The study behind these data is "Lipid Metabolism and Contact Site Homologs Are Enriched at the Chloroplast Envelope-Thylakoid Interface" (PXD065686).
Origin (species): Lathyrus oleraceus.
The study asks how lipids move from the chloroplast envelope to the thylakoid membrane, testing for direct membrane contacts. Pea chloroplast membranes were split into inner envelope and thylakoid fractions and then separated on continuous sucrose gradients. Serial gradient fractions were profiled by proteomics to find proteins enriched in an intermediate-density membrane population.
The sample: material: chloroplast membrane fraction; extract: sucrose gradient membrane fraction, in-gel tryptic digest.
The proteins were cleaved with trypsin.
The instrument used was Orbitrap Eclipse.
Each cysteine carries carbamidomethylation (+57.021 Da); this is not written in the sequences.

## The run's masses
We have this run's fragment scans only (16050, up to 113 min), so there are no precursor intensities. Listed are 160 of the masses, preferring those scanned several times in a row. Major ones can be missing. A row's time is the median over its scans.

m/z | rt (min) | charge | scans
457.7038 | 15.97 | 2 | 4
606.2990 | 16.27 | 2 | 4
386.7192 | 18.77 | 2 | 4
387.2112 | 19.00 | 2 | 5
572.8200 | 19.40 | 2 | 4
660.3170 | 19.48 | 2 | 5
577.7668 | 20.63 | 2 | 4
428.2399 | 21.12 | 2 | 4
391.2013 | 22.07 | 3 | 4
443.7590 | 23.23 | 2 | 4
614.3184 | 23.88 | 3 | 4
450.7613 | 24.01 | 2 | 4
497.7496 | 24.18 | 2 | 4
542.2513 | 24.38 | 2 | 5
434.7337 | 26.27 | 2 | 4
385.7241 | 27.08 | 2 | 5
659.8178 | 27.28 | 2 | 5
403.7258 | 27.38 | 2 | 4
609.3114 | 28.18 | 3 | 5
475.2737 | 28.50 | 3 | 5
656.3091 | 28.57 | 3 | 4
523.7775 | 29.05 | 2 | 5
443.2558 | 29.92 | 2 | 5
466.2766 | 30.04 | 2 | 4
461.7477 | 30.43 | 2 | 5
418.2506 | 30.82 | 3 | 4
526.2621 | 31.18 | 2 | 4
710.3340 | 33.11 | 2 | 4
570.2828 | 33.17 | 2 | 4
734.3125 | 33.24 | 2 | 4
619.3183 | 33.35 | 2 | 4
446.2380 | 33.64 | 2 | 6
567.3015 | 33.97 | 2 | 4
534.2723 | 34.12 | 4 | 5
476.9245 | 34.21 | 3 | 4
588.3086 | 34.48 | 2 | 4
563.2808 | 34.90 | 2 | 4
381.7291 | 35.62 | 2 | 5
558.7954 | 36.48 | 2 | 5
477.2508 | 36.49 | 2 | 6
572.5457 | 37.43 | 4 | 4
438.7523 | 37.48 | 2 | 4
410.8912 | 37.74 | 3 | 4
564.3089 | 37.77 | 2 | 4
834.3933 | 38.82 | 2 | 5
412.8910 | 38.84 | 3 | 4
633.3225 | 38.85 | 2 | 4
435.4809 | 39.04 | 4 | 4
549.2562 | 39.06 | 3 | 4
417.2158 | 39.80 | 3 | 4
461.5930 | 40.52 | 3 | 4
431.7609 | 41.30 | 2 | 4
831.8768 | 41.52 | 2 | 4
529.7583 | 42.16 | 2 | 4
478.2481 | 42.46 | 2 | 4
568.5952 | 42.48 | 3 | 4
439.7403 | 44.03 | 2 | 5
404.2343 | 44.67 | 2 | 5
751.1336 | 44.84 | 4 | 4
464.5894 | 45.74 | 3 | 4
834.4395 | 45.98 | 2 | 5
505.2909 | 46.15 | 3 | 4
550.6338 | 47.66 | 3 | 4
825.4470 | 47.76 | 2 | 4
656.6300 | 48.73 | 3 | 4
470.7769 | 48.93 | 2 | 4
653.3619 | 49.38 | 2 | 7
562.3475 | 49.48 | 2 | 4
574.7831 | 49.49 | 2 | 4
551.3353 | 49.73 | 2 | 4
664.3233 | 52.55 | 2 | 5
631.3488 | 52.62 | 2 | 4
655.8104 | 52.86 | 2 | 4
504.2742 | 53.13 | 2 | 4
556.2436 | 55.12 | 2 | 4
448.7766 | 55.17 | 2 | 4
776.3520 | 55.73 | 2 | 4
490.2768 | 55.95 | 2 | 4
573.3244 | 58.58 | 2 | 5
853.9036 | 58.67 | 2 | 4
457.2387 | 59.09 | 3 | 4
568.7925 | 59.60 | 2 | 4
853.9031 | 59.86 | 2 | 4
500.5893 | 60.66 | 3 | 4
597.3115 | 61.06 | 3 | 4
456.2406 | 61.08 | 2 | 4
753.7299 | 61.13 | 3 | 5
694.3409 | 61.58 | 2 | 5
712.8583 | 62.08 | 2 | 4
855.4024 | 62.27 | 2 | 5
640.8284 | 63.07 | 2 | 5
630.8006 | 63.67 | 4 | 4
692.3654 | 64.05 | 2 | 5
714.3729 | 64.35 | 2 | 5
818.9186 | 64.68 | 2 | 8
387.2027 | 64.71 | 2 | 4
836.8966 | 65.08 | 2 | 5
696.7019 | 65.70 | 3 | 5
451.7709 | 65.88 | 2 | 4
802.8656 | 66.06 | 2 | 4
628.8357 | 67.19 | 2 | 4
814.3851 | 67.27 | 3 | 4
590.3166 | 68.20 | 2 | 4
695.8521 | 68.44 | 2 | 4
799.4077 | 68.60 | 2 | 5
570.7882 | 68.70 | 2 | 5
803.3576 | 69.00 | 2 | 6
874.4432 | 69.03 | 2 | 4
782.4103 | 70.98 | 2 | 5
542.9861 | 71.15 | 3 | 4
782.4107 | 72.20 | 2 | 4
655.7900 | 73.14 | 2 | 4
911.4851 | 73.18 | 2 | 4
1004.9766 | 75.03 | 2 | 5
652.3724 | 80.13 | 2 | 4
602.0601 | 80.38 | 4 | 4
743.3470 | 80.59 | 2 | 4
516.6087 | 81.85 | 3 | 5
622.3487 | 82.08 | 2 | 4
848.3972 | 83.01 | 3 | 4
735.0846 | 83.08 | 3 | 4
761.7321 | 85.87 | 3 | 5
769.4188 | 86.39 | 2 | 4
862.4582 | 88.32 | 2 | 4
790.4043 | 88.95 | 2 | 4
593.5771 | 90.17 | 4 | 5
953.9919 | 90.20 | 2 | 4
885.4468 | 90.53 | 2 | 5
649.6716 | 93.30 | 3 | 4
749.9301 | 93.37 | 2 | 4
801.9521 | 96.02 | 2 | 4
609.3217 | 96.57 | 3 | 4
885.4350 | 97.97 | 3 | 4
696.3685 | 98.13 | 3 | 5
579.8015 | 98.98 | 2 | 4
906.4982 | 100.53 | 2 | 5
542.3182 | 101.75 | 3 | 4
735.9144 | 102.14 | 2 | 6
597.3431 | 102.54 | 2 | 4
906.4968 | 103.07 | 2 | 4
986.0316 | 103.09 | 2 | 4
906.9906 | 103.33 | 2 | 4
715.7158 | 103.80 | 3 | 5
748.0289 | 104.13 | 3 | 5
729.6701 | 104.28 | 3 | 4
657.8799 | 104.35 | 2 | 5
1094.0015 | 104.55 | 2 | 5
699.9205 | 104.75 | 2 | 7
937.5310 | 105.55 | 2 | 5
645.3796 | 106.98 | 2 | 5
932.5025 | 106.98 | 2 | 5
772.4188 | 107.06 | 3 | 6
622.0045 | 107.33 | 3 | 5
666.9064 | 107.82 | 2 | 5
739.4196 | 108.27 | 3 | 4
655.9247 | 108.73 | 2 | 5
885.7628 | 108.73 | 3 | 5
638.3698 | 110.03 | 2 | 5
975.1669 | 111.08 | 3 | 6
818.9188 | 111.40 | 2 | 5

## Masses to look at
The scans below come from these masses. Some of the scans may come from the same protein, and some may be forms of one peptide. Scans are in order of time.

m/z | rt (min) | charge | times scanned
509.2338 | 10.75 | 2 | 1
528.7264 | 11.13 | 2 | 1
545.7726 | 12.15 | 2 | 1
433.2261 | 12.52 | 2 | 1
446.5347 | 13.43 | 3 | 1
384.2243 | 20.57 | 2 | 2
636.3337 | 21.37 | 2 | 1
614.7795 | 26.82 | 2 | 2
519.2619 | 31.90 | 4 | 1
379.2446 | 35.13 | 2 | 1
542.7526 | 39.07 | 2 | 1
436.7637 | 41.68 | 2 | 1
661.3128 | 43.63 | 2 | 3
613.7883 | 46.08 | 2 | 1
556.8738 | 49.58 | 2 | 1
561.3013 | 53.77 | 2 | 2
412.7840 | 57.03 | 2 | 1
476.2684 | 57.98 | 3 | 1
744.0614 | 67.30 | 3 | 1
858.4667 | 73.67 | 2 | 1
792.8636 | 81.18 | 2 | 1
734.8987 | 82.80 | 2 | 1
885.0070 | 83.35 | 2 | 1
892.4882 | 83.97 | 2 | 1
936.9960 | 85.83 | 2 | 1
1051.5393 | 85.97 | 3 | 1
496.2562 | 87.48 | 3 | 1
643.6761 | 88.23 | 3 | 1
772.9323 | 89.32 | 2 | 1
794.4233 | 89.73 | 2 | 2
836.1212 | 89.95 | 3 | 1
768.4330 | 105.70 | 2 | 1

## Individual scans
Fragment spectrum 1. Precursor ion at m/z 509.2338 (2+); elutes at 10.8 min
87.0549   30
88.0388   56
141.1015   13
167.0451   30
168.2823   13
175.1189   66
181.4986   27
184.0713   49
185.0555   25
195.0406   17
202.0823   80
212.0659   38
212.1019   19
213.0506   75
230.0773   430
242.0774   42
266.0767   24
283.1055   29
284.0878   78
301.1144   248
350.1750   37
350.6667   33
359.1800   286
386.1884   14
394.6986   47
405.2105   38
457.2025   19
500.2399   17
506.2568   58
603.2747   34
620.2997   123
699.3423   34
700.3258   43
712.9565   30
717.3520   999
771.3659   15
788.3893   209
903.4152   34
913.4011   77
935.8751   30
Likeliest peptide: NDAPNTTER - almost certain
From: Elongation factor Ts, mitochondrial (EFTS, A0A9D4YQ80)
Fragment assignments: 175.1189 y1+, 405.2105 y3+, 506.2568 y4+, 620.2997 y5+, 717.3520 y6+, 359.1800 y6++, 788.3893 y7+, 394.6986 y7++, 903.4152 y8+, 230.0773 b2+, 301.1144 b3+, 603.2747 y5-NH3+, 699.3423 y6-H2O+, 700.3258 y6-NH3+, 350.1750 y6-H2O++, 350.6667 y6-NH3++, 771.3659 y7-NH3+, 386.1884 y7-NH3++, 212.0659 b2-H2O+, 213.0506 b2-NH3+, 283.1055 b3-H2O+, 284.0878 b3-NH3+, 87.0549 a1+, 202.0823 a2+, 212.1019 PN internal, 88.0388 immonium D

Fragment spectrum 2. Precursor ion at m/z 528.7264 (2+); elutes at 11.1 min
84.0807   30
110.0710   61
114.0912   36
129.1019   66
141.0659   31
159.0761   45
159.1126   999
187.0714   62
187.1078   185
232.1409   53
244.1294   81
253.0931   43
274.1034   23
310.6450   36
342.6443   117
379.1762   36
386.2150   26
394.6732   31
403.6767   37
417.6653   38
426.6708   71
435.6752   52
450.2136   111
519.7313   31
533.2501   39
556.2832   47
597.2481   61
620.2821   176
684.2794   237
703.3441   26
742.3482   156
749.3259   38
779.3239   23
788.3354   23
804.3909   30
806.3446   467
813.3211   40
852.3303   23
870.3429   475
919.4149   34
Likeliest peptide: SVGESM(+15.99)AM(+15.99)GR - almost certain
From: Carbamoyl phosphate synthase arginine-specific large chain, chloroplastic (KIW84_057661, A0A9D5AP59)
Fragment assignments: 232.1409 y2+, 379.1762 y3+, 450.2136 y4+, 597.2481 y5+, 684.2794 y6+, 342.6443 y6++, 813.3211 y7+, 870.3429 y8+, 435.6752 y8++, 187.1078 b2+, 244.1294 b3+, 386.2150 y4-CH4SO+, 533.2501 y5-CH4SO+, 620.2821 y6-CH4SO+, 310.6450 y6-CH4SO++, 749.3259 y7-CH4SO+, 806.3446 y8-CH4SO+, 852.3303 y8-H2O+, 403.6767 y8-CH4SO++, 426.6708 y8-H2O++, 159.1126 a2+, 159.0761 GE-CO internal, 187.0714 GE internal, 274.1034 GES internal

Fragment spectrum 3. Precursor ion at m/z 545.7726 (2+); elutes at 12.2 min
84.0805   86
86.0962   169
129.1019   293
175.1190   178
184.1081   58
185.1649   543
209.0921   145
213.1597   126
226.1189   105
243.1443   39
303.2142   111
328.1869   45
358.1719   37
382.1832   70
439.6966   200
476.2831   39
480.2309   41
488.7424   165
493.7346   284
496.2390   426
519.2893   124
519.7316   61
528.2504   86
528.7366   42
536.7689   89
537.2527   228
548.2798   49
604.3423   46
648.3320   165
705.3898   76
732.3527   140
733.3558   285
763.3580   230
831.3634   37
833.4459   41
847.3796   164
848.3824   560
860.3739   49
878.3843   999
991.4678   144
Likeliest peptide: VLDDESEKR - almost certain
From: Peroxisome assembly protein 22 (KIW84_057376, A0A9D4X341)
Fragment assignments: 175.1190 y1+, 303.2142 y2+, 519.2893 y4+, 648.3320 y5+, 763.3580 y6+, 382.1832 y6++, 878.3843 y7+, 439.6966 y7++, 991.4678 y8+, 496.2390 y8++, 213.1597 b2+, 328.1869 b3+, 860.3739 y7-H2O+, 185.1649 a2+, 536.7689 precursor-H2O++, 84.0805 immonium K-NH3, 86.0962 immonium L/I

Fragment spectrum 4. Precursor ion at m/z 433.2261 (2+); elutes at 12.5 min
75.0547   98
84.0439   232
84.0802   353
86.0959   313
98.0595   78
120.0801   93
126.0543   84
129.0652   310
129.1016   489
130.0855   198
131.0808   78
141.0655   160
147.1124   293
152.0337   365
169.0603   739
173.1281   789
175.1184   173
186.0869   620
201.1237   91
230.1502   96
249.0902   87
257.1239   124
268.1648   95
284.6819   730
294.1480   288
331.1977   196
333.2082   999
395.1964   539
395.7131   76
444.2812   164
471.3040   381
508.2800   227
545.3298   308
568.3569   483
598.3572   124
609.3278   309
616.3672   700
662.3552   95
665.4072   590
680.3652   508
Likeliest peptide: GQATLTM(+15.99)K - almost certain
From: Elongation factor Ts, mitochondrial (EFTS, A0A9D4YQ80)
Fragment assignments: 147.1124 y1+, 294.1480 y2+, 395.1964 y3+, 508.2800 y4+, 609.3278 y5+, 680.3652 y6+, 186.0869 b2+, 257.1239 b3+, 129.1016 y1-H2O+, 130.0855 y1-NH3+, 230.1502 y2-CH4SO+, 331.1977 y3-CH4SO+, 444.2812 y4-CH4SO+, 545.3298 y5-CH4SO+, 616.3672 y6-CH4SO+, 662.3552 y6-H2O+, 395.7131 y7-H2O++, 169.0603 b2-NH3+, 84.0439 immonium Q-NH3, 84.0802 immonium K-NH3, 86.0959 immonium L/I

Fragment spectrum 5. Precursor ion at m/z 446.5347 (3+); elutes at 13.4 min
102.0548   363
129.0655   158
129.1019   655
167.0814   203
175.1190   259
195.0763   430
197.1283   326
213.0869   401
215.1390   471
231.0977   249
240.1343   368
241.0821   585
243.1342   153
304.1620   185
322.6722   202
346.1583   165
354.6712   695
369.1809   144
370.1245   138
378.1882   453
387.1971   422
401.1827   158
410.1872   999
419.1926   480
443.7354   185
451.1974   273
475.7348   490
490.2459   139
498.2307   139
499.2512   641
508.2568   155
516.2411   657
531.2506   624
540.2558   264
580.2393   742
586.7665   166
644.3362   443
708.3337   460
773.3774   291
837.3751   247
Likeliest peptide: EEELEKEM(+15.99)ER - almost certain
From: ADP,ATP carrier protein (KIW84_077087, A0A9D4W1I7)
Fragment assignments: 175.1190 y1+, 304.1620 y2+, 451.1974 y3+, 580.2393 y4+, 708.3337 y5+, 354.6712 y5++, 837.3751 y6+, 419.1926 y6++, 475.7348 y7++, 540.2558 y8++, 387.1971 y3-CH4SO+, 516.2411 y4-CH4SO+, 644.3362 y5-CH4SO+, 322.6722 y5-CH4SO++, 346.1583 y5-NH3++, 773.3774 y6-CH4SO+, 410.1872 y6-H2O++, 443.7354 y7-CH4SO++, 508.2568 y8-CH4SO++, 531.2506 y8-H2O++, 241.0821 b2-H2O+, 370.1245 b3-H2O+, 102.0548 a1+, 231.0977 a2+, 215.1390 EL-CO internal, 243.1342 EL internal

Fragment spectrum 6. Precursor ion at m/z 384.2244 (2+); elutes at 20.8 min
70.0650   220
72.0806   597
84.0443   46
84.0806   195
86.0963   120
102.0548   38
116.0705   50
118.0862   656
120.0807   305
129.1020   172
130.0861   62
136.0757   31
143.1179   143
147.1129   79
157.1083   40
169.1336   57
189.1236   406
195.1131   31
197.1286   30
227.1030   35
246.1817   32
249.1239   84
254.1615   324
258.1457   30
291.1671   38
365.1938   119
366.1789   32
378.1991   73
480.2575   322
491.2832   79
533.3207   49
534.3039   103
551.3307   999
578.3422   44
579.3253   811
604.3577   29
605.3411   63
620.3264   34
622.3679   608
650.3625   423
Likeliest peptide: RPEPVAV - highly likely
From: ribulose-phosphate 3-epimerase (Q8S4X2)
Fragment assignments: 118.0862 y1+, 189.1236 y2+, 254.1615 b2+, 480.2575 b4+, 579.3253 b5+, 650.3625 b6+, 365.1938 b3-H2O+, 366.1789 b3-NH3+, 551.3307 a5+, 622.3679 a6+, 169.1336 PV-CO internal, 197.1286 PV internal, 227.1030 PE internal, 70.0650 immonium P, 72.0806 immonium V, 84.0443 immonium E-H2O, 102.0548 immonium E

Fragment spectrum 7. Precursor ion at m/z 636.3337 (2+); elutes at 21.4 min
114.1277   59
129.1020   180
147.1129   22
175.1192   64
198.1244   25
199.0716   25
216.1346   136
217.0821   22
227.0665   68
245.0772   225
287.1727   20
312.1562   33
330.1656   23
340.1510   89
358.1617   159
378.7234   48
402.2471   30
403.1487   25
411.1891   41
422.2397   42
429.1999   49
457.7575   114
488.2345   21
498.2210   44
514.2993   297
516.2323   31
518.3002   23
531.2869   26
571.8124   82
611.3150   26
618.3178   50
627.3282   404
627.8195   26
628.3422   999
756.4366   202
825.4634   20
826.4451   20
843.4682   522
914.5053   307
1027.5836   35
Likeliest peptide: EDLASKPENIR - almost certain
From: Elongation factor Ts, mitochondrial (EFTS, A0A9D4YQ80)
Fragment assignments: 175.1192 y1+, 402.2471 y3+, 531.2869 y4+, 628.3422 y5+, 756.4366 y6+, 378.7234 y6++, 843.4682 y7+, 422.2397 y7++, 914.5053 y8+, 457.7575 y8++, 1027.5836 y9+, 514.2993 y9++, 571.8124 y10++, 245.0772 b2+, 358.1617 b3+, 429.1999 b4+, 516.2323 b5+, 611.3150 y5-NH3+, 825.4634 y7-H2O+, 826.4451 y7-NH3+, 227.0665 b2-H2O+, 340.1510 b3-H2O+, 411.1891 b4-H2O+, 498.2210 b5-H2O+, 217.0821 a2+, 330.1656 a3+, 488.2345 a5+, 627.3282 precursor-H2O++, 627.8195 precursor-NH3++, 198.1244 SK-H2O internal, 216.1346 SK internal, 287.1727 ASK internal

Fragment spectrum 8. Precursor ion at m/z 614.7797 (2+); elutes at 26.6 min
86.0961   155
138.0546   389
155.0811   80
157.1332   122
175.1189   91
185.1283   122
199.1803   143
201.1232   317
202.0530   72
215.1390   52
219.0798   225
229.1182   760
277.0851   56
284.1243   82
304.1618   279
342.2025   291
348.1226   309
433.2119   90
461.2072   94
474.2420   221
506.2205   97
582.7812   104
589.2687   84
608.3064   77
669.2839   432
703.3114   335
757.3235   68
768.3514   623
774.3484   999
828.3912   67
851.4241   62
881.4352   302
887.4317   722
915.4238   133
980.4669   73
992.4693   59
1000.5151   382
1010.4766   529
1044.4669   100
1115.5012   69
Likeliest peptide: AM(+15.99)EIVYSDER - almost certain
From: Carbamoyl phosphate synthase arginine-specific large chain, chloroplastic (KIW84_057661, A0A9D5AP59)
Fragment assignments: 175.1189 y1+, 304.1618 y2+, 506.2205 y4+, 669.2839 y5+, 768.3514 y6+, 881.4352 y7+, 1010.4766 y8+, 219.0798 b2+, 348.1226 b3+, 461.2072 b4+, 992.4693 y8-H2O+, 155.0811 b2-CH4SO+, 284.1243 b3-CH4SO+, 433.2119 a4+, 582.7812 precursor-CH4SO++, 86.0961 immonium L/I
Likely co-fragmented peptide: VEIIANDQGNR (2+), giving 229.1182 b2+, 342.2025 b3+, 474.2420 y4+, 589.2687 y5+, 703.3114 y6+, 774.3484 y7+, 887.4317 y8+, 1000.5151 y9+

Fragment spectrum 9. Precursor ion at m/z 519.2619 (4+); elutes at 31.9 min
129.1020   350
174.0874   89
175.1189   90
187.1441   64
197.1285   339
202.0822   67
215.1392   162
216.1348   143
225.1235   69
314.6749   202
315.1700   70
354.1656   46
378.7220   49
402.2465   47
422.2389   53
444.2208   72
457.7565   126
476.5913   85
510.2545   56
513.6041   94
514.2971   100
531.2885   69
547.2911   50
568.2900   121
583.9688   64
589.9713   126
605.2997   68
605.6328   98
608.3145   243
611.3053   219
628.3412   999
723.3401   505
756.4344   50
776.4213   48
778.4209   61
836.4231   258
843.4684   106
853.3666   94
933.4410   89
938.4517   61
Against scan 7, this peptide measures about 802.37 Da heavier. Shared peaks include that scan's y4+, y5+, y6+, y6++, y7+, y7++, y8++ and y9++.
Likeliest peptide: ELEM(+15.99)QREDLASKPENIR - almost certain
From: Elongation factor Ts, mitochondrial (EFTS, A0A9D4YQ80)
Fragment assignments: 175.1189 y1+, 402.2465 y3+, 531.2885 y4+, 628.3412 y5+, 314.6749 y5++, 756.4344 y6+, 378.7220 y6++, 843.4684 y7+, 422.2389 y7++, 457.7565 y8++, 514.2971 y9++, 476.5913 y12+++, 778.4209 y13++, 568.2900 y14+++, 611.3053 y15+++, 225.1235 b2-H2O+, 354.1656 b3-H2O+, 215.1392 a2+, 216.1348 SK internal

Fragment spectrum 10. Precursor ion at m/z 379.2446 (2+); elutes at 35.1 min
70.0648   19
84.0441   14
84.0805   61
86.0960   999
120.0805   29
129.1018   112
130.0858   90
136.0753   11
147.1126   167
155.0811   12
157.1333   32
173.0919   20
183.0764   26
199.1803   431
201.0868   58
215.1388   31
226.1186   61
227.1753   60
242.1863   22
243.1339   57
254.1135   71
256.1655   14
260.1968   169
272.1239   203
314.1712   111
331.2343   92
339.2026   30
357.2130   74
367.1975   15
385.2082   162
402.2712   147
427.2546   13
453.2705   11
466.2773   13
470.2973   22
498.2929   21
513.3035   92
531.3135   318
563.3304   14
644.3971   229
Likeliest peptide: LLEAAIK - almost certain
From: Protein PLASTID TRANSCRIPTIONALLY ACTIVE 14 (KIW84_014193, A0A9D5BM73)
Fragment assignments: 147.1126 y1+, 260.1968 y2+, 331.2343 y3+, 402.2712 y4+, 531.3135 y5+, 644.3971 y6+, 227.1753 b2+, 427.2546 b4+, 498.2929 b5+, 129.1018 y1-H2O+, 130.0858 y1-NH3+, 242.1863 y2-H2O+, 513.3035 y5-H2O+, 199.1803 a2+, 470.2973 a5+, 173.0919 EA-CO internal, 183.0764 EA-H2O internal, 201.0868 EA internal, 215.1388 LE-CO internal, 243.1339 LE internal, 254.1135 EAA-H2O internal, 256.1655 AAI internal, 272.1239 EAA internal, 314.1712 LEA internal, 385.2082 LEAA internal, 84.0441 immonium E-H2O, 84.0805 immonium K-NH3, 86.0960 immonium L/I

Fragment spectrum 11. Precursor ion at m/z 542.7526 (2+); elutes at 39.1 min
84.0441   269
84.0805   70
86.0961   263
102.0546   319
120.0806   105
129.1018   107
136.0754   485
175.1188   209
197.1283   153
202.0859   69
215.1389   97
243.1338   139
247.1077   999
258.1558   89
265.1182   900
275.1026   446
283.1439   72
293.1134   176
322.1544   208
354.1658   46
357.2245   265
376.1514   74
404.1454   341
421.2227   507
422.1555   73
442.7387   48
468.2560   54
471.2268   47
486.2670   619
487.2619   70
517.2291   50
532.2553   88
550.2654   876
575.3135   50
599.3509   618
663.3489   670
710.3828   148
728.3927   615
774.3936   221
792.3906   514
Likeliest peptide: EYELEVM(+15.99)R - almost certain
From: Carbamoyl phosphate synthase arginine-specific large chain, chloroplastic (KIW84_057661, A0A9D5AP59)
Fragment assignments: 175.1188 y1+, 322.1544 y2+, 421.2227 y3+, 550.2654 y4+, 663.3489 y5+, 792.3906 y6+, 293.1134 b2+, 422.1555 b3+, 258.1558 y2-CH4SO+, 357.2245 y3-CH4SO+, 486.2670 y4-CH4SO+, 532.2553 y4-H2O+, 599.3509 y5-CH4SO+, 728.3927 y6-CH4SO+, 275.1026 b2-H2O+, 404.1454 b3-H2O+, 517.2291 b4-H2O+, 102.0546 a1+, 265.1182 a2+, 215.1389 EL-CO internal, 243.1338 EL internal, 376.1514 EVM(+15.99) internal, 84.0441 immonium E-H2O, 86.0961 immonium L/I, 136.0754 immonium Y

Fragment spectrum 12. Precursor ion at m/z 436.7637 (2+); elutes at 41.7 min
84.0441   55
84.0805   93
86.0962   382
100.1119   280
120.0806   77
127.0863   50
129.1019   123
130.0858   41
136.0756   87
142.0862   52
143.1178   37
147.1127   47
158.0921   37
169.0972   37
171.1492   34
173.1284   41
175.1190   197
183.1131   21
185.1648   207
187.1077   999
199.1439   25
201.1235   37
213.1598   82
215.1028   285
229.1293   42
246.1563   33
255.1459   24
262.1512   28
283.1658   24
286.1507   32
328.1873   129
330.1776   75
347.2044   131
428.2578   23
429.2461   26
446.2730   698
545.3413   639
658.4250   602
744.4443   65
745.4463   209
Likeliest peptide: DVLVVTAR - almost certain
From: a variant or close relative of ADP,ATP carrier protein (KIW84_077087, A0A9D4W1I7)
Fragment assignments: 175.1190 y1+, 246.1563 y2+, 347.2044 y3+, 446.2730 y4+, 545.3413 y5+, 658.4250 y6+, 215.1028 b2+, 328.1873 b3+, 158.0921 y1-NH3+, 229.1293 y2-NH3+, 330.1776 y3-NH3+, 429.2461 y4-NH3+, 187.1077 a2+, 171.1492 VV-CO internal, 173.1284 VT-CO internal, 183.1131 VT-H2O internal, 185.1648 VL-CO internal, 199.1439 VV internal, 201.1235 VT internal, 213.1598 VL internal, 86.0962 immonium L/I

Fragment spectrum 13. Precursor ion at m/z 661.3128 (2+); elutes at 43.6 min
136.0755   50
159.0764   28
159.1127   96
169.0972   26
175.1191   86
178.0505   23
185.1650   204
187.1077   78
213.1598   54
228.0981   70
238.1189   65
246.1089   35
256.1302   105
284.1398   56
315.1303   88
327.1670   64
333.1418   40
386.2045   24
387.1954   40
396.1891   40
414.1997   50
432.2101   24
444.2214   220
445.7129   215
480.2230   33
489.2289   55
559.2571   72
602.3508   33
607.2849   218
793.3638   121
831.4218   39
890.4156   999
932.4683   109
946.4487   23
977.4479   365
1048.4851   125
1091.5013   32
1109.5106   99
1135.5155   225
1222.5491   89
Likeliest peptide: VSSASPWYGPDR - almost certain
From: a variant or close relative of Chlorophyll a-b binding protein AB80, chloroplastic (AB80, P07371)
Fragment assignments: 175.1191 y1+, 387.1954 y3+, 444.2214 y4+, 607.2849 y5+, 793.3638 y6+, 890.4156 y7+, 445.7129 y7++, 977.4479 y8+, 489.2289 y8++, 1048.4851 y9+, 1135.5155 y10+, 1222.5491 y11+, 187.1077 b2+, 432.2101 b5+, 480.2230 y8-H2O++, 559.2571 y10-H2O++, 169.0972 b2-H2O+, 256.1302 b3-H2O+, 327.1670 b4-H2O+, 414.1997 b5-H2O+, 159.1127 a2+, 159.0764 SA internal, 228.0981 SSA-H2O internal, 246.1089 SSA internal, 284.1398 PW internal, 333.1418 SSAS internal, 136.0755 immonium Y

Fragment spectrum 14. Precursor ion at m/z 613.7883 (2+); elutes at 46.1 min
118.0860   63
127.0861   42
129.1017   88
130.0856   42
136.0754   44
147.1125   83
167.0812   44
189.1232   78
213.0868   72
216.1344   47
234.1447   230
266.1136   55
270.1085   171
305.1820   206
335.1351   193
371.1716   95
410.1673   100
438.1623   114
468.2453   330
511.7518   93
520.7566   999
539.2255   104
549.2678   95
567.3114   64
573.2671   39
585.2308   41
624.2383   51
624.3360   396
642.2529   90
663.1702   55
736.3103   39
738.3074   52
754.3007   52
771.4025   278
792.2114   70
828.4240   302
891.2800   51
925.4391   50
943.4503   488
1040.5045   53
Likeliest peptide: EGPN(+0.98)GFGVYASK - almost certain
From: Protein PLASTID TRANSCRIPTIONALLY ACTIVE 14 (KIW84_014193, A0A9D5BM73)
Fragment assignments: 147.1125 y1+, 234.1447 y2+, 305.1820 y3+, 468.2453 y4+, 567.3114 y5+, 624.3360 y6+, 771.4025 y7+, 828.4240 y8+, 943.4503 y9+, 1040.5045 y10+, 520.7566 y10++, 549.2678 y11++, 129.1017 y1-H2O+, 130.0856 y1-NH3+, 216.1344 y2-H2O+, 925.4391 y9-H2O+, 511.7518 y10-H2O++, 266.1136 b3-H2O+, 438.1623 b5-H2O+, 585.2308 b6-H2O+, 642.2529 b7-H2O+, 213.0868 PN(+0.98) internal, 270.1085 GPN(+0.98) internal, 573.2671 PN(+0.98)GFGV internal, 136.0754 immonium Y

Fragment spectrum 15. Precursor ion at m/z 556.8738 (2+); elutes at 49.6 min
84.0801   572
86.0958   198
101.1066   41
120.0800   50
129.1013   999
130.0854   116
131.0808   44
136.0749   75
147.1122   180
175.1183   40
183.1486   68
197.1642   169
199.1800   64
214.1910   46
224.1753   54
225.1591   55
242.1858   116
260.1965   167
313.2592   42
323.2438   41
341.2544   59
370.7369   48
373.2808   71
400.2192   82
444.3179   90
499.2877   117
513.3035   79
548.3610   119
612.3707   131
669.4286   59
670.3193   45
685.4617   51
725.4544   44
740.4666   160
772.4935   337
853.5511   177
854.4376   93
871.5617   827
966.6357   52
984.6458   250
Likeliest peptide: KIVSQIAILK - almost certain
From: 50S ribosomal protein L20 (rpl20, A0A0F6NGK1)
Fragment assignments: 147.1122 y1+, 260.1965 y2+, 373.2808 y3+, 444.3179 y4+, 685.4617 y6+, 772.4935 y7+, 871.5617 y8+, 984.6458 y9+, 242.1858 b2+, 341.2544 b3+, 669.4286 b6+, 740.4666 b7+, 370.7369 b7++, 853.5511 b8+, 966.6357 b9+, 129.1013 y1-H2O+, 130.0854 y1-NH3+, 224.1753 b2-H2O+, 225.1591 b2-NH3+, 323.2438 b3-H2O+, 101.1066 a1+, 214.1910 a2+, 313.2592 a3+, 548.3610 precursor-NH3++, 400.2192 SQIA internal, 84.0801 immonium K-NH3, 86.0958 immonium L/I

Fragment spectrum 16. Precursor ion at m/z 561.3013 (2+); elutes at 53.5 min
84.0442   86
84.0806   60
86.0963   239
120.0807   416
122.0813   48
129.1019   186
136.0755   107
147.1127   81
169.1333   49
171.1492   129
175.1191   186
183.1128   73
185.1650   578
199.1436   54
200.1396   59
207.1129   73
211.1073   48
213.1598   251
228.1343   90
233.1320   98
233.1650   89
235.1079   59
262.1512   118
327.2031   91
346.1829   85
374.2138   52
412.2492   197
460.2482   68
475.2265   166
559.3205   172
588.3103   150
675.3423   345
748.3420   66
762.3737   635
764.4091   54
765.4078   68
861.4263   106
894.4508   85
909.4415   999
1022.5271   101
Likeliest peptide: VLFSSIENGR - almost certain
From: Peroxisome assembly protein 22 (KIW84_057376, A0A9D4X341)
Fragment assignments: 175.1191 y1+, 346.1829 y3+, 475.2265 y4+, 588.3103 y5+, 675.3423 y6+, 762.3737 y7+, 909.4415 y8+, 1022.5271 y9+, 213.1598 b2+, 185.1650 a2+, 207.1129 FS-CO internal, 235.1079 FS internal, 84.0442 immonium E-H2O, 86.0963 immonium L/I, 120.0807 immonium F

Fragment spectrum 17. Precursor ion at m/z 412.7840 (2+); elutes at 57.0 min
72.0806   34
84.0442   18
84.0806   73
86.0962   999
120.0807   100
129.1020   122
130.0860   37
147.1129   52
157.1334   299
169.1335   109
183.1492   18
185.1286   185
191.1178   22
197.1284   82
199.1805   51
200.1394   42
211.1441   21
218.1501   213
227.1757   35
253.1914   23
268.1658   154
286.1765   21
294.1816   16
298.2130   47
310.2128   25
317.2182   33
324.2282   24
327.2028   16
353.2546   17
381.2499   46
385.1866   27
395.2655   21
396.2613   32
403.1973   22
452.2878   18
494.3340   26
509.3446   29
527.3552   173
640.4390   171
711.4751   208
Likeliest peptide: LALPLGIK - almost certain
From: Uncharacterized protein (KIW84_056146, A0A9D4WXF8)
Fragment assignments: 147.1129 y1+, 317.2182 y3+, 527.3552 y5+, 640.4390 y6+, 711.4751 y7+, 185.1286 b2+, 298.2130 b3+, 395.2655 b4+, 129.1020 y1-H2O+, 130.0860 y1-NH3+, 157.1334 a2+, 183.1492 LP-CO internal, 211.1441 LP internal, 268.1658 PLG internal, 324.2282 LPL internal, 381.2499 LPLG internal, 84.0806 immonium K-NH3, 86.0962 immonium L/I

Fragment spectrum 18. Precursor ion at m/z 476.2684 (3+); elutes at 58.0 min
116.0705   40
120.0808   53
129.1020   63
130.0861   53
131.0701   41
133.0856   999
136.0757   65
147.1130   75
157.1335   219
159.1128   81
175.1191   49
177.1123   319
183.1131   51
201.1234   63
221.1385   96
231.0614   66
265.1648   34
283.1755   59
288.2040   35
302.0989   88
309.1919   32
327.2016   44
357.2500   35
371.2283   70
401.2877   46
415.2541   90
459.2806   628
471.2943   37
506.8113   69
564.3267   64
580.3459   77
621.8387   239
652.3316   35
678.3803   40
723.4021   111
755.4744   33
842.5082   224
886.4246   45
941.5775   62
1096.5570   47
Likeliest peptide: ALDDAVSLREPLK - almost certain
From: Geranylgeranyl diphosphate synthase (KIW84_042780, A0A9D4XGF5)
Fragment assignments: 147.1130 y1+, 357.2500 y3+, 755.4744 y6+, 842.5082 y7+, 941.5775 y8+, 471.2943 y8++, 506.8113 y9++, 564.3267 y10++, 621.8387 y11++, 678.3803 y12++, 129.1020 y1-H2O+, 130.0861 y1-NH3+, 157.1335 a2+, 302.0989 DDA internal, 371.2283 AVSL internal

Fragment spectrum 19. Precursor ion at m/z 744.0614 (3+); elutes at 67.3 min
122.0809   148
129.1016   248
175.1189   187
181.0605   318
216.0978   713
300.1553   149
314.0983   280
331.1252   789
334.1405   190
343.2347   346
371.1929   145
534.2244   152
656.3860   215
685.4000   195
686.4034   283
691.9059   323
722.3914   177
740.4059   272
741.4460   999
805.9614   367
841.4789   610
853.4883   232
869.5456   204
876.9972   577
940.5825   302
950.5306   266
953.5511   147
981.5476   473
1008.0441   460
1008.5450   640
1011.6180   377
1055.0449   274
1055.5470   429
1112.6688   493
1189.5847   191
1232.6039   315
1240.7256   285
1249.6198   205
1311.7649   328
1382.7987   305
Likeliest peptide: SQDFAAEVAAQTAAKPVTTPVK - almost certain
From: Elongation factor Ts, mitochondrial (EFTS, A0A9D4YQ80)
Fragment assignments: 343.2347 y3+, 741.4460 y7+, 869.5456 y8+, 940.5825 y9+, 1011.6180 y10+, 1112.6688 y11+, 1240.7256 y12+, 1311.7649 y13+, 656.3860 y13++, 1382.7987 y14+, 691.9059 y14++, 805.9614 y16++, 841.4789 y17++, 876.9972 y18++, 950.5306 y19++, 1008.0441 y20++, 216.0978 b2+, 331.1252 b3+, 129.1016 y1-H2O+, 314.0983 b3-NH3+, 300.1553 AEV internal, 334.1405 DFA internal, 371.1929 AAEV internal, 1008.5450 y20++ isotope

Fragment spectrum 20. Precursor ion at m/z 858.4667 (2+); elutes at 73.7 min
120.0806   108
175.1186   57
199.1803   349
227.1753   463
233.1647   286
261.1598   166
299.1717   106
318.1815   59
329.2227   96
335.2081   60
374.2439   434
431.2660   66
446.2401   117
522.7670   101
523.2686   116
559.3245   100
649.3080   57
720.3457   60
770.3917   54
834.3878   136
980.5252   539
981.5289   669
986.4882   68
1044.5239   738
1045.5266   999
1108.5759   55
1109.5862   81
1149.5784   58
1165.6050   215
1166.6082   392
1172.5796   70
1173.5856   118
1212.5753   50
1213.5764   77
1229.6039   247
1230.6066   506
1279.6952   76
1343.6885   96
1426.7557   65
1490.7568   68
Likeliest peptide: IIFIGQPINAQM(+15.99)AQR - almost certain
From: ATP-dependent Clp protease proteolytic subunit (KIW84_074315, A0A9D4VTQ9)
Fragment assignments: 175.1186 y1+, 649.3080 y5+, 720.3457 y6+, 834.3878 y7+, 1044.5239 y9+, 522.7670 y9++, 1172.5796 y10+, 1229.6039 y11+, 227.1753 b2+, 374.2439 b3+, 770.3917 y7-CH4SO+, 980.5252 y9-CH4SO+, 1165.6050 y11-CH4SO+, 1212.5753 y11-NH3+, 199.1803 a2+, 299.1717 IGQ internal, 318.1815 FIG internal, 431.2660 IFIG internal, 446.2401 FIGQ internal, 120.0806 immonium F, 523.2686 y9++ isotope

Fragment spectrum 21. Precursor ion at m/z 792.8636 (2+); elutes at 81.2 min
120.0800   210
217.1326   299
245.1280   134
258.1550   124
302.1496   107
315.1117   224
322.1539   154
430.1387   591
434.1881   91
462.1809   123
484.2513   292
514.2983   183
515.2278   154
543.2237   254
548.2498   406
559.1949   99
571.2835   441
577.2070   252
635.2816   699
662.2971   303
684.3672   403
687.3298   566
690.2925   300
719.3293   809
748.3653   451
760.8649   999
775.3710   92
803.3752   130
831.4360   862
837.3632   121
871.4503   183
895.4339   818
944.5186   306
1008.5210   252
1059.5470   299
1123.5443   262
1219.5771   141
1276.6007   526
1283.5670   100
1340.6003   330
Likeliest peptide: FPGCDIFLSPEM(+15.99)R - almost certain
From: Carbamoyl phosphate synthase arginine-specific large chain, chloroplastic (KIW84_057661, A0A9D5AP59)
Fragment assignments: 322.1539 y2+, 548.2498 y4+, 635.2816 y5+, 748.3653 y6+, 895.4339 y7+, 1008.5210 y8+, 1123.5443 y9+, 1283.5670 y10+, 1340.6003 y11+, 719.3293 y12++, 245.1280 b2+, 302.1496 b3+, 462.1809 b4+, 577.2070 b5+, 690.2925 b6+, 837.3632 b7+, 258.1550 y2-CH4SO+, 484.2513 y4-CH4SO+, 571.2835 y5-CH4SO+, 684.3672 y6-CH4SO+, 831.4360 y7-CH4SO+, 944.5186 y8-CH4SO+, 1059.5470 y9-CH4SO+, 1219.5771 y10-CH4SO+, 1276.6007 y11-CH4SO+, 687.3298 y12-CH4SO++, 559.1949 b5-H2O+, 217.1326 a2+, 434.1881 a4+, 662.2971 a6+, 760.8649 precursor-CH4SO++, 315.1117 PGC internal, 430.1387 PGCD internal, 543.2237 PGCDI internal, 120.0800 immonium F

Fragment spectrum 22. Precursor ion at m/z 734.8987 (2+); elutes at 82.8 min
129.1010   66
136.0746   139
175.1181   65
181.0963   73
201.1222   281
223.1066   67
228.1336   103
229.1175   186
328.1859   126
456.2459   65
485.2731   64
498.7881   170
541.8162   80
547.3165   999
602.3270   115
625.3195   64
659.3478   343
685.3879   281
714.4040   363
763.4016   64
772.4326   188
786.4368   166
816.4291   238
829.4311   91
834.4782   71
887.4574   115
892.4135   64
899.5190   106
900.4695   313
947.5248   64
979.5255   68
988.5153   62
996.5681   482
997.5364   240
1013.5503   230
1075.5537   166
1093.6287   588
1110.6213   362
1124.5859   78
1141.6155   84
Likeliest peptide: DLVQIADPVEIEK - almost certain
From: Glutamyl-tRNA(Gln) amidotransferase subunit B, chloroplastic/mitochondrial (GATB, A0A9D4YAZ7)
Fragment assignments: 714.4040 y6+, 829.4311 y7+, 900.4695 y8+, 1013.5503 y9+, 1141.6155 y10+, 229.1175 b2+, 328.1859 b3+, 456.2459 b4+, 129.1010 y1-H2O+, 1124.5859 y10-NH3+, 201.1222 a2+
Likely co-fragmented peptide: KKFETLSYLPPLTPEQLAK (3+), giving 685.3879 y6+, 786.4368 y7+, 834.4782 b7+, 899.5190 y8+, 996.5681 y9+, 997.5364 b8+, 1093.6287 y10+, 1110.6213 b9+

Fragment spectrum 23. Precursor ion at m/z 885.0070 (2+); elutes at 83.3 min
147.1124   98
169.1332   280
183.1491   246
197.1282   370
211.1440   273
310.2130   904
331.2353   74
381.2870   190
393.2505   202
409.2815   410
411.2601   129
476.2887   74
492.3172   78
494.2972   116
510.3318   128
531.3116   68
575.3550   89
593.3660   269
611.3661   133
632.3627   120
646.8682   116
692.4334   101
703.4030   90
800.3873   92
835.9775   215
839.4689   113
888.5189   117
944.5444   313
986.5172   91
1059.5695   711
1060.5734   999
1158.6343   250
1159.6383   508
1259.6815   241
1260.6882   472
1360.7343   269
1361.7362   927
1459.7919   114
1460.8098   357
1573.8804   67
Likeliest peptide: VPIVTTVN(+0.98)GALATAEAIK - almost certain
From: Carbamoyl phosphate synthase arginine-specific large chain, chloroplastic (KIW84_057661, A0A9D5AP59)
Fragment assignments: 147.1124 y1+, 331.2353 y3+, 531.3116 y5+, 632.3627 y6+, 703.4030 y7+, 944.5444 y10+, 1059.5695 y11+, 1158.6343 y12+, 1259.6815 y13+, 1360.7343 y14+, 1459.7919 y15+, 197.1282 b2+, 310.2130 b3+, 409.2815 b4+, 510.3318 b5+, 611.3661 b6+, 492.3172 b5-H2O+, 593.3660 b6-H2O+, 692.4334 b7-H2O+, 169.1332 a2+, 381.2870 a4+, 183.1491 PI-CO internal, 211.1440 PI internal, 411.2601 PIVT internal

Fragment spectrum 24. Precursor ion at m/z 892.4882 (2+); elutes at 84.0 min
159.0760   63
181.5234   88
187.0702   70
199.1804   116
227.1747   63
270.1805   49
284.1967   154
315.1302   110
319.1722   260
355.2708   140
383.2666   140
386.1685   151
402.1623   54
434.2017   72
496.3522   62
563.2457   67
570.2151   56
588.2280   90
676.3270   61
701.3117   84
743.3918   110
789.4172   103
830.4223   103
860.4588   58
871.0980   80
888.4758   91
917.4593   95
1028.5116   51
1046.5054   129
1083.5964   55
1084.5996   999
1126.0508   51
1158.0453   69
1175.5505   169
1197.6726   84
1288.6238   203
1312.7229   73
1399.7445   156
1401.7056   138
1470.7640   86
Likeliest peptide: LLGVILEESSPEELQK - almost certain
From: Peroxisome assembly protein 22 (KIW84_057376, A0A9D4X341)
Fragment assignments: 743.3918 y6+, 830.4223 y7+, 917.4593 y8+, 1046.5054 y9+, 1175.5505 y10+, 1288.6238 y11+, 1401.7056 y12+, 227.1747 b2+, 284.1967 b3+, 383.2666 b4+, 496.3522 b5+, 199.1804 a2+, 355.2708 a4+, 270.1805 LGV internal

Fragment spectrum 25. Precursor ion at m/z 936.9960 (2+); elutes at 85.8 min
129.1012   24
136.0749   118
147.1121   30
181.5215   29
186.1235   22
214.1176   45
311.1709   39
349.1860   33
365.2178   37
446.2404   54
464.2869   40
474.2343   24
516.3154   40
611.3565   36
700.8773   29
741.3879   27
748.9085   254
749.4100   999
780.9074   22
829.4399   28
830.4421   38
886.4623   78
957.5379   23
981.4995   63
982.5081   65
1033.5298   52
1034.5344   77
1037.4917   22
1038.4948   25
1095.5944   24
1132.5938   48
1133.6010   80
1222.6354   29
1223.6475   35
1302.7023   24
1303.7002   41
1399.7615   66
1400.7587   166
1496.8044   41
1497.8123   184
Likeliest peptide: GGVYPPGIVFGPTDLQQK - almost certain
From: Saccharopine dehydrogenase NADP binding domain-containing protein (KIW84_036051, A0A9D5B6X3)
Fragment assignments: 147.1121 y1+, 516.3154 y4+, 829.4399 y7+, 886.4623 y8+, 1033.5298 y9+, 1132.5938 y10+, 1302.7023 y12+, 1399.7615 y13+, 1496.8044 y14+, 748.9085 y14++, 830.4421 y15++, 214.1176 b3+, 474.2343 b5+, 741.3879 b8+, 129.1012 y1-H2O+, 186.1235 a3+, 446.2404 a5+, 365.2178 PPGI internal, 464.2869 PPGIV internal, 611.3565 PPGIVF internal, 136.0749 immonium Y

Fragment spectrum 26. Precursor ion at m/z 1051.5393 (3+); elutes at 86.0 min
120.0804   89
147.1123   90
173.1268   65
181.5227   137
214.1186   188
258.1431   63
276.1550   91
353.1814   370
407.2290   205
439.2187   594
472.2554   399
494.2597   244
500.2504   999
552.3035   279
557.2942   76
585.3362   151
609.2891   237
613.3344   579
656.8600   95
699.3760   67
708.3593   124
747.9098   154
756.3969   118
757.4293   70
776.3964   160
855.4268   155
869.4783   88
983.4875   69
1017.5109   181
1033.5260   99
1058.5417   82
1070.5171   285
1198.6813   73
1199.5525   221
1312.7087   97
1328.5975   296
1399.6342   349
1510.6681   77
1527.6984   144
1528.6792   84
Likeliest peptide: VNITEKPLTTTGGLSLQAEESQFVDSPYK - almost certain
From: Small ribosomal subunit protein cS22 (KIW84_055717, A0A9D4WWD3)
Fragment assignments: 147.1123 y1+, 407.2290 y3+, 494.2597 y4+, 609.2891 y5+, 708.3593 y6+, 855.4268 y7+, 983.4875 y8+, 1070.5171 y9+, 1199.5525 y10+, 1328.5975 y11+, 1399.6342 y12+, 1527.6984 y13+, 214.1186 b2+, 557.2942 b5+, 1198.6813 b11+, 1312.7087 b13+, 656.8600 b13++, 1510.6681 y13-NH3+, 747.9098 b15-H2O++, 1033.5260 b20-NH3++, 258.1431 EK internal, 120.0804 immonium F

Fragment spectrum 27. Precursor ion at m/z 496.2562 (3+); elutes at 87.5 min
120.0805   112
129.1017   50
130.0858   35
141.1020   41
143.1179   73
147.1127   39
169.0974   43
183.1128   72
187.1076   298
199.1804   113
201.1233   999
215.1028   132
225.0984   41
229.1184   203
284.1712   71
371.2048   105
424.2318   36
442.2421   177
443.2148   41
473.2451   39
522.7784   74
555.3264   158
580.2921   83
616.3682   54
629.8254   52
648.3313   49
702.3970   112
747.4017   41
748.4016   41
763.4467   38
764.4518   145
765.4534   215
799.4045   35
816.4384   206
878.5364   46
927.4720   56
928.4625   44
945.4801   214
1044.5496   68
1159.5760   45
Likeliest peptide: DLVDVENFLASHK - almost certain
From: Carbamoyl phosphate synthase arginine-specific large chain, chloroplastic (KIW84_057661, A0A9D5AP59)
Fragment assignments: 147.1127 y1+, 284.1712 y2+, 371.2048 y3+, 442.2421 y4+, 555.3264 y5+, 702.3970 y6+, 816.4384 y7+, 945.4801 y8+, 473.2451 y8++, 1044.5496 y9+, 522.7784 y9++, 1159.5760 y10+, 580.2921 y10++, 629.8254 y11++, 229.1184 b2+, 443.2148 b4+, 129.1017 y1-H2O+, 130.0858 y1-NH3+, 424.2318 y4-H2O+, 799.4045 y7-NH3+, 927.4720 y8-H2O+, 928.4625 y8-NH3+, 201.1233 a2+, 187.1076 VD-CO internal, 215.1028 VD internal, 225.0984 SH internal, 120.0805 immonium F

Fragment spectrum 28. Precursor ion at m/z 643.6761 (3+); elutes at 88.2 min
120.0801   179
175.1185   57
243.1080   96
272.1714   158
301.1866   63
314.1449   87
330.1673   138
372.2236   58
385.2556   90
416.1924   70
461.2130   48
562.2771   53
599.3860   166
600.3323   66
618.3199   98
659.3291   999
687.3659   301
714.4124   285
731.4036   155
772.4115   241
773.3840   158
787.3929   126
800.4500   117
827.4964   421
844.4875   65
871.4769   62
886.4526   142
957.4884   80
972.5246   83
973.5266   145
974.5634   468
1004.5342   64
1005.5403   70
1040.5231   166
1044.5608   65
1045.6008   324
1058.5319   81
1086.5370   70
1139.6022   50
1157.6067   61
Likeliest peptide: DKVSVEDIATVIPNCLR - highly likely
From: Mg-protoporphyrin IX chelatase (ChlI, G9FRT5)
Fragment assignments: 175.1185 y1+, 562.2771 y4+, 659.3291 y5+, 330.1673 y5++, 772.4115 y6+, 871.4769 y7+, 972.5246 y8+, 886.4526 b8+, 957.4884 b9+, 1058.5319 b10+, 1157.6067 b11+, 1040.5231 b10-H2O+, 1139.6022 b11-H2O+
Likely co-fragmented peptide: GGQAFLDTLLPR (2+), giving 243.1080 b3+, 272.1714 y2+, 314.1449 b4+, 385.2556 y3+, 461.2130 b5+, 599.3860 y5+, 714.4124 y6+, 827.4964 y7+, 974.5634 y8+, 1045.6008 y9+

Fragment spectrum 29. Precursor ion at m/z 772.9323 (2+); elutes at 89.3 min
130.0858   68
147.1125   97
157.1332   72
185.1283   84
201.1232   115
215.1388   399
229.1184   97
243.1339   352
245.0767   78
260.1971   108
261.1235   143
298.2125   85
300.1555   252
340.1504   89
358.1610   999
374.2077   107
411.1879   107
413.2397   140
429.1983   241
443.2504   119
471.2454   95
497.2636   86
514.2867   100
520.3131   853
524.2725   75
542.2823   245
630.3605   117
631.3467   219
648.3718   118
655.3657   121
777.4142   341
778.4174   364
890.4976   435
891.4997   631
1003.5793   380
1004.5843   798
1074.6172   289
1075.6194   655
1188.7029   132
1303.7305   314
Likeliest peptide: LEDLALLEQPYIK - almost certain
From: Elongation factor Ts, mitochondrial (EFTS, A0A9D4YQ80)
Fragment assignments: 147.1125 y1+, 260.1971 y2+, 520.3131 y4+, 648.3718 y5+, 777.4142 y6+, 890.4976 y7+, 1003.5793 y8+, 1074.6172 y9+, 243.1339 b2+, 358.1610 b3+, 471.2454 b4+, 542.2823 b5+, 655.3657 b6+, 130.0858 y1-NH3+, 631.3467 y5-NH3+, 340.1504 b3-H2O+, 524.2725 b5-H2O+, 215.1388 a2+, 443.2504 a4+, 514.2867 a5+, 157.1332 LA-CO internal, 185.1283 LA internal, 201.1232 DL-CO internal, 229.1184 DL internal, 245.0767 ED internal, 261.1235 PY internal, 298.2125 LAL internal, 300.1555 DLA internal, 374.2077 PYI internal, 413.2397 DLAL internal, 429.1983 EDLA internal

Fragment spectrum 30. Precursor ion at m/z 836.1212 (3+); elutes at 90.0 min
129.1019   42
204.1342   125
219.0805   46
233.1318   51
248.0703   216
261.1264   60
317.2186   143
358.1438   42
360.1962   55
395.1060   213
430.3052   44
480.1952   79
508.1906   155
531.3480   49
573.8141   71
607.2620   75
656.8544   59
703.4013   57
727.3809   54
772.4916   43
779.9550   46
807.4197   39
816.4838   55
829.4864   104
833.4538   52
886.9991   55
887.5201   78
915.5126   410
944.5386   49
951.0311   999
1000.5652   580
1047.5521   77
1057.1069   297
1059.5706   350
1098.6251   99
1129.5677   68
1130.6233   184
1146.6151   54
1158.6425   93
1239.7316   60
Relative to scan 23, the neutral mass is about 737.34 Da heavier. Shared peaks include that scan's y7+, y10+, y11+ and y12+. Shifted by that mass: that scan's b3+ to 1047.5521 (b9+ here), b4+ to 1146.6151 (b10+ here).
Likeliest peptide: M(+15.99)ALDYKVPIVTTVN(+0.98)GALATAEAIK - highly likely
From: Carbamoyl phosphate synthase arginine-specific large chain, chloroplastic (KIW84_057661, A0A9D5AP59)
Fragment assignments: 703.4013 y7+, 816.4838 y8+, 887.5201 y9+, 944.5386 y10+, 1059.5706 y11+, 1158.6425 y12+, 219.0805 b2+, 1047.5521 b9+, 1146.6151 b10+, 573.8141 b10++, 129.1019 y1-H2O+

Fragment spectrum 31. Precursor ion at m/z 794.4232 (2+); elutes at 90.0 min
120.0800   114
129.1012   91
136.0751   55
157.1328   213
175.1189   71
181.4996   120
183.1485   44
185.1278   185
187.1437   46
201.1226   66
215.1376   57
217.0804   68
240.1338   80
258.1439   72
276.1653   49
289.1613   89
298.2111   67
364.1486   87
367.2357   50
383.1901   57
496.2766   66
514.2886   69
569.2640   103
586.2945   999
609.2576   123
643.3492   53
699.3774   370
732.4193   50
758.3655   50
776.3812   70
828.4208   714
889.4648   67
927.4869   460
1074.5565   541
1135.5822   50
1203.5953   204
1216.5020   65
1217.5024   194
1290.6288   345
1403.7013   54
Likeliest peptide: ALLSEFVEIPAENR - almost certain
From: ATP-dependent zinc metalloprotease FTSH 2 (KIW84_072256, A0A9D4ZU44)
Fragment assignments: 175.1189 y1+, 289.1613 y2+, 586.2945 y5+, 699.3774 y6+, 828.4208 y7+, 927.4869 y8+, 1074.5565 y9+, 1203.5953 y10+, 1290.6288 y11+, 1403.7013 y12+, 185.1278 b2+, 298.2111 b3+, 514.2886 b5+, 889.4648 b8+, 569.2640 y5-NH3+, 367.2357 b4-H2O+, 496.2766 b5-H2O+, 643.3492 b6-H2O+, 157.1328 a2+, 201.1226 LS internal, 217.0804 SE internal, 364.1486 SEF internal, 120.0800 immonium F

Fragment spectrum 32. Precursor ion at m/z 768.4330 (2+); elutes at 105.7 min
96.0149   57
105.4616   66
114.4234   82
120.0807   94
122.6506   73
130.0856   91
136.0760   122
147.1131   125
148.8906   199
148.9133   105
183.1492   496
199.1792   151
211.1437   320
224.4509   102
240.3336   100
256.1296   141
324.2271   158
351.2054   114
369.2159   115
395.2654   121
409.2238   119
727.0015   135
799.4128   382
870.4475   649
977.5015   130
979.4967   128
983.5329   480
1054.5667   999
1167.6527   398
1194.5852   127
Likeliest peptide: SAPLIALANYIAYR - almost certain
From: Geranylgeranyl diphosphate synthase (KIW84_042780, A0A9D4XGF5)
Fragment assignments: 409.2238 y3+, 799.4128 y6+, 870.4475 y7+, 983.5329 y8+, 1054.5667 y9+, 1167.6527 y10+, 256.1296 b3+, 369.2159 b4+, 351.2054 b4-H2O+, 183.1492 PL-CO internal, 211.1437 PL internal, 324.2271 PLI internal, 395.2654 APLI internal, 136.0760 immonium Y

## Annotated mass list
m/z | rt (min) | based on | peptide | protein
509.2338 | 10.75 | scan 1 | NDAPNTTER | EFTS
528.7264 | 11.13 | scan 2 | SVGESM(+15.99)AM(+15.99)GR | Carbamoyl phosphate synthase arginine-specific large chain, chloroplastic (A0A9D5AP59)
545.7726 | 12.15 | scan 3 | VLDDESEKR | Peroxisome assembly protein 22 (A0A9D4X341)
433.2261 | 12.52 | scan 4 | GQATLTM(+15.99)K | EFTS
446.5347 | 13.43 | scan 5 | EEELEKEM(+15.99)ER | ADP,ATP carrier protein (A0A9D4W1I7)
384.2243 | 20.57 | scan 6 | RPEPVAV | ribulose-phosphate 3-epimerase (Q8S4X2)
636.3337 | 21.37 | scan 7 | EDLASKPENIR | EFTS
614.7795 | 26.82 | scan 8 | AM(+15.99)EIVYSDER | Carbamoyl phosphate synthase arginine-specific large chain, chloroplastic (A0A9D5AP59)
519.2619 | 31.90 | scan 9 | ELEM(+15.99)QREDLASKPENIR | EFTS
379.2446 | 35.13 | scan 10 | LLEAAIK | Protein PLASTID TRANSCRIPTIONALLY ACTIVE 14 (A0A9D5BM73)
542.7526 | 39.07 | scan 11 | EYELEVM(+15.99)R | Carbamoyl phosphate synthase arginine-specific large chain, chloroplastic (A0A9D5AP59)
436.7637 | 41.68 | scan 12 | DVLVVTAR | a variant or close relative of ADP,ATP carrier protein (A0A9D4W1I7)
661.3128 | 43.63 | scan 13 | VSSASPWYGPDR | a variant or close relative of AB80
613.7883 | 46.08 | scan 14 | EGPN(+0.98)GFGVYASK | Protein PLASTID TRANSCRIPTIONALLY ACTIVE 14 (A0A9D5BM73)
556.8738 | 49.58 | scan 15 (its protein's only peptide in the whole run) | KIVSQIAILK | rpl20 (rests on one peptide)
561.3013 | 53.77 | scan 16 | VLFSSIENGR | Peroxisome assembly protein 22 (A0A9D4X341)
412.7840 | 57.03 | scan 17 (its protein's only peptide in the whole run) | LALPLGIK | Uncharacterized protein (A0A9D4WXF8) (rests on one peptide)
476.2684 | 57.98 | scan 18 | ALDDAVSLREPLK | Geranylgeranyl diphosphate synthase (A0A9D4XGF5)
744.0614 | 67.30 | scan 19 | SQDFAAEVAAQTAAKPVTTPVK | EFTS
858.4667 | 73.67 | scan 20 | IIFIGQPINAQM(+15.99)AQR | ATP-dependent Clp protease proteolytic subunit (A0A9D4VTQ9)
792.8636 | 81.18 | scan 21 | FPGCDIFLSPEM(+15.99)R | Carbamoyl phosphate synthase arginine-specific large chain, chloroplastic (A0A9D5AP59)
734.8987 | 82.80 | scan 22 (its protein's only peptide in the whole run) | DLVQIADPVEIEK | GATB (rests on one peptide)
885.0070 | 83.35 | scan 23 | VPIVTTVN(+0.98)GALATAEAIK | Carbamoyl phosphate synthase arginine-specific large chain, chloroplastic (A0A9D5AP59)
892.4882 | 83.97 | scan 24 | LLGVILEESSPEELQK | Peroxisome assembly protein 22 (A0A9D4X341)
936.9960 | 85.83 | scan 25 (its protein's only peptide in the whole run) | GGVYPPGIVFGPTDLQQK | Saccharopine dehydrogenase NADP binding domain-containing protein (A0A9D5B6X3) (rests on one peptide)
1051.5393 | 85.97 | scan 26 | VNITEKPLTTTGGLSLQAEESQFVDSPYK | Small ribosomal subunit protein cS22 (A0A9D4WWD3)
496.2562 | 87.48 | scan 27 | DLVDVENFLASHK | Carbamoyl phosphate synthase arginine-specific large chain, chloroplastic (A0A9D5AP59)
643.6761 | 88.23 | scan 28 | DKVSVEDIATVIPNCLR | ChlI
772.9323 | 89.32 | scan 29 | LEDLALLEQPYIK | EFTS
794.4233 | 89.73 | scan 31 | ALLSEFVEIPAENR | ATP-dependent zinc metalloprotease FTSH 2 (A0A9D4ZU44)
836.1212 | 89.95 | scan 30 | M(+15.99)ALDYKVPIVTTVN(+0.98)GALATAEAIK | Carbamoyl phosphate synthase arginine-specific large chain, chloroplastic (A0A9D5AP59)
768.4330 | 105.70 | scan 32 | SAPLIALANYIAYR | Geranylgeranyl diphosphate synthase (A0A9D4XGF5)

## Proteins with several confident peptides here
- Scans 1, 4, 7, 9, 19 and 29: 6 peptides of Elongation factor Ts, mitochondrial (EFTS, A0A9D4YQ80). These scans cover residues 223-231, 315-322, 748-760, 799-820 and 961-977 of its 1044 residues.
- Scans 2, 8, 11, 21, 23, 27 and 30: 7 peptides of Carbamoyl phosphate synthase arginine-specific large chain, chloroplastic (KIW84_057661, A0A9D5AP59). These scans cover residues 293-300, 457-466, 545-557, 813-822, 991-1003 and 1124-1147 of its 1169 residues.
- Scans 3, 16 and 24: 3 peptides of Peroxisome assembly protein 22 (KIW84_057376, A0A9D4X341). These scans cover residues 140-155, 182-190 and 211-220 of its 278 residues.
- Scans 5 and 12: 2 peptides of ADP,ATP carrier protein (KIW84_077087, A0A9D4W1I7) or of its close relatives.
- Scans 10 and 14: 2 peptides of Protein PLASTID TRANSCRIPTIONALLY ACTIVE 14 (KIW84_014193, A0A9D5BM73). These scans cover residues 95-106 and 451-457 of its 482 residues.
- Scans 18 and 32: 2 peptides of Geranylgeranyl diphosphate synthase (KIW84_042780, A0A9D4XGF5). These scans cover residues 91-103 and 353-366 of its 368 residues.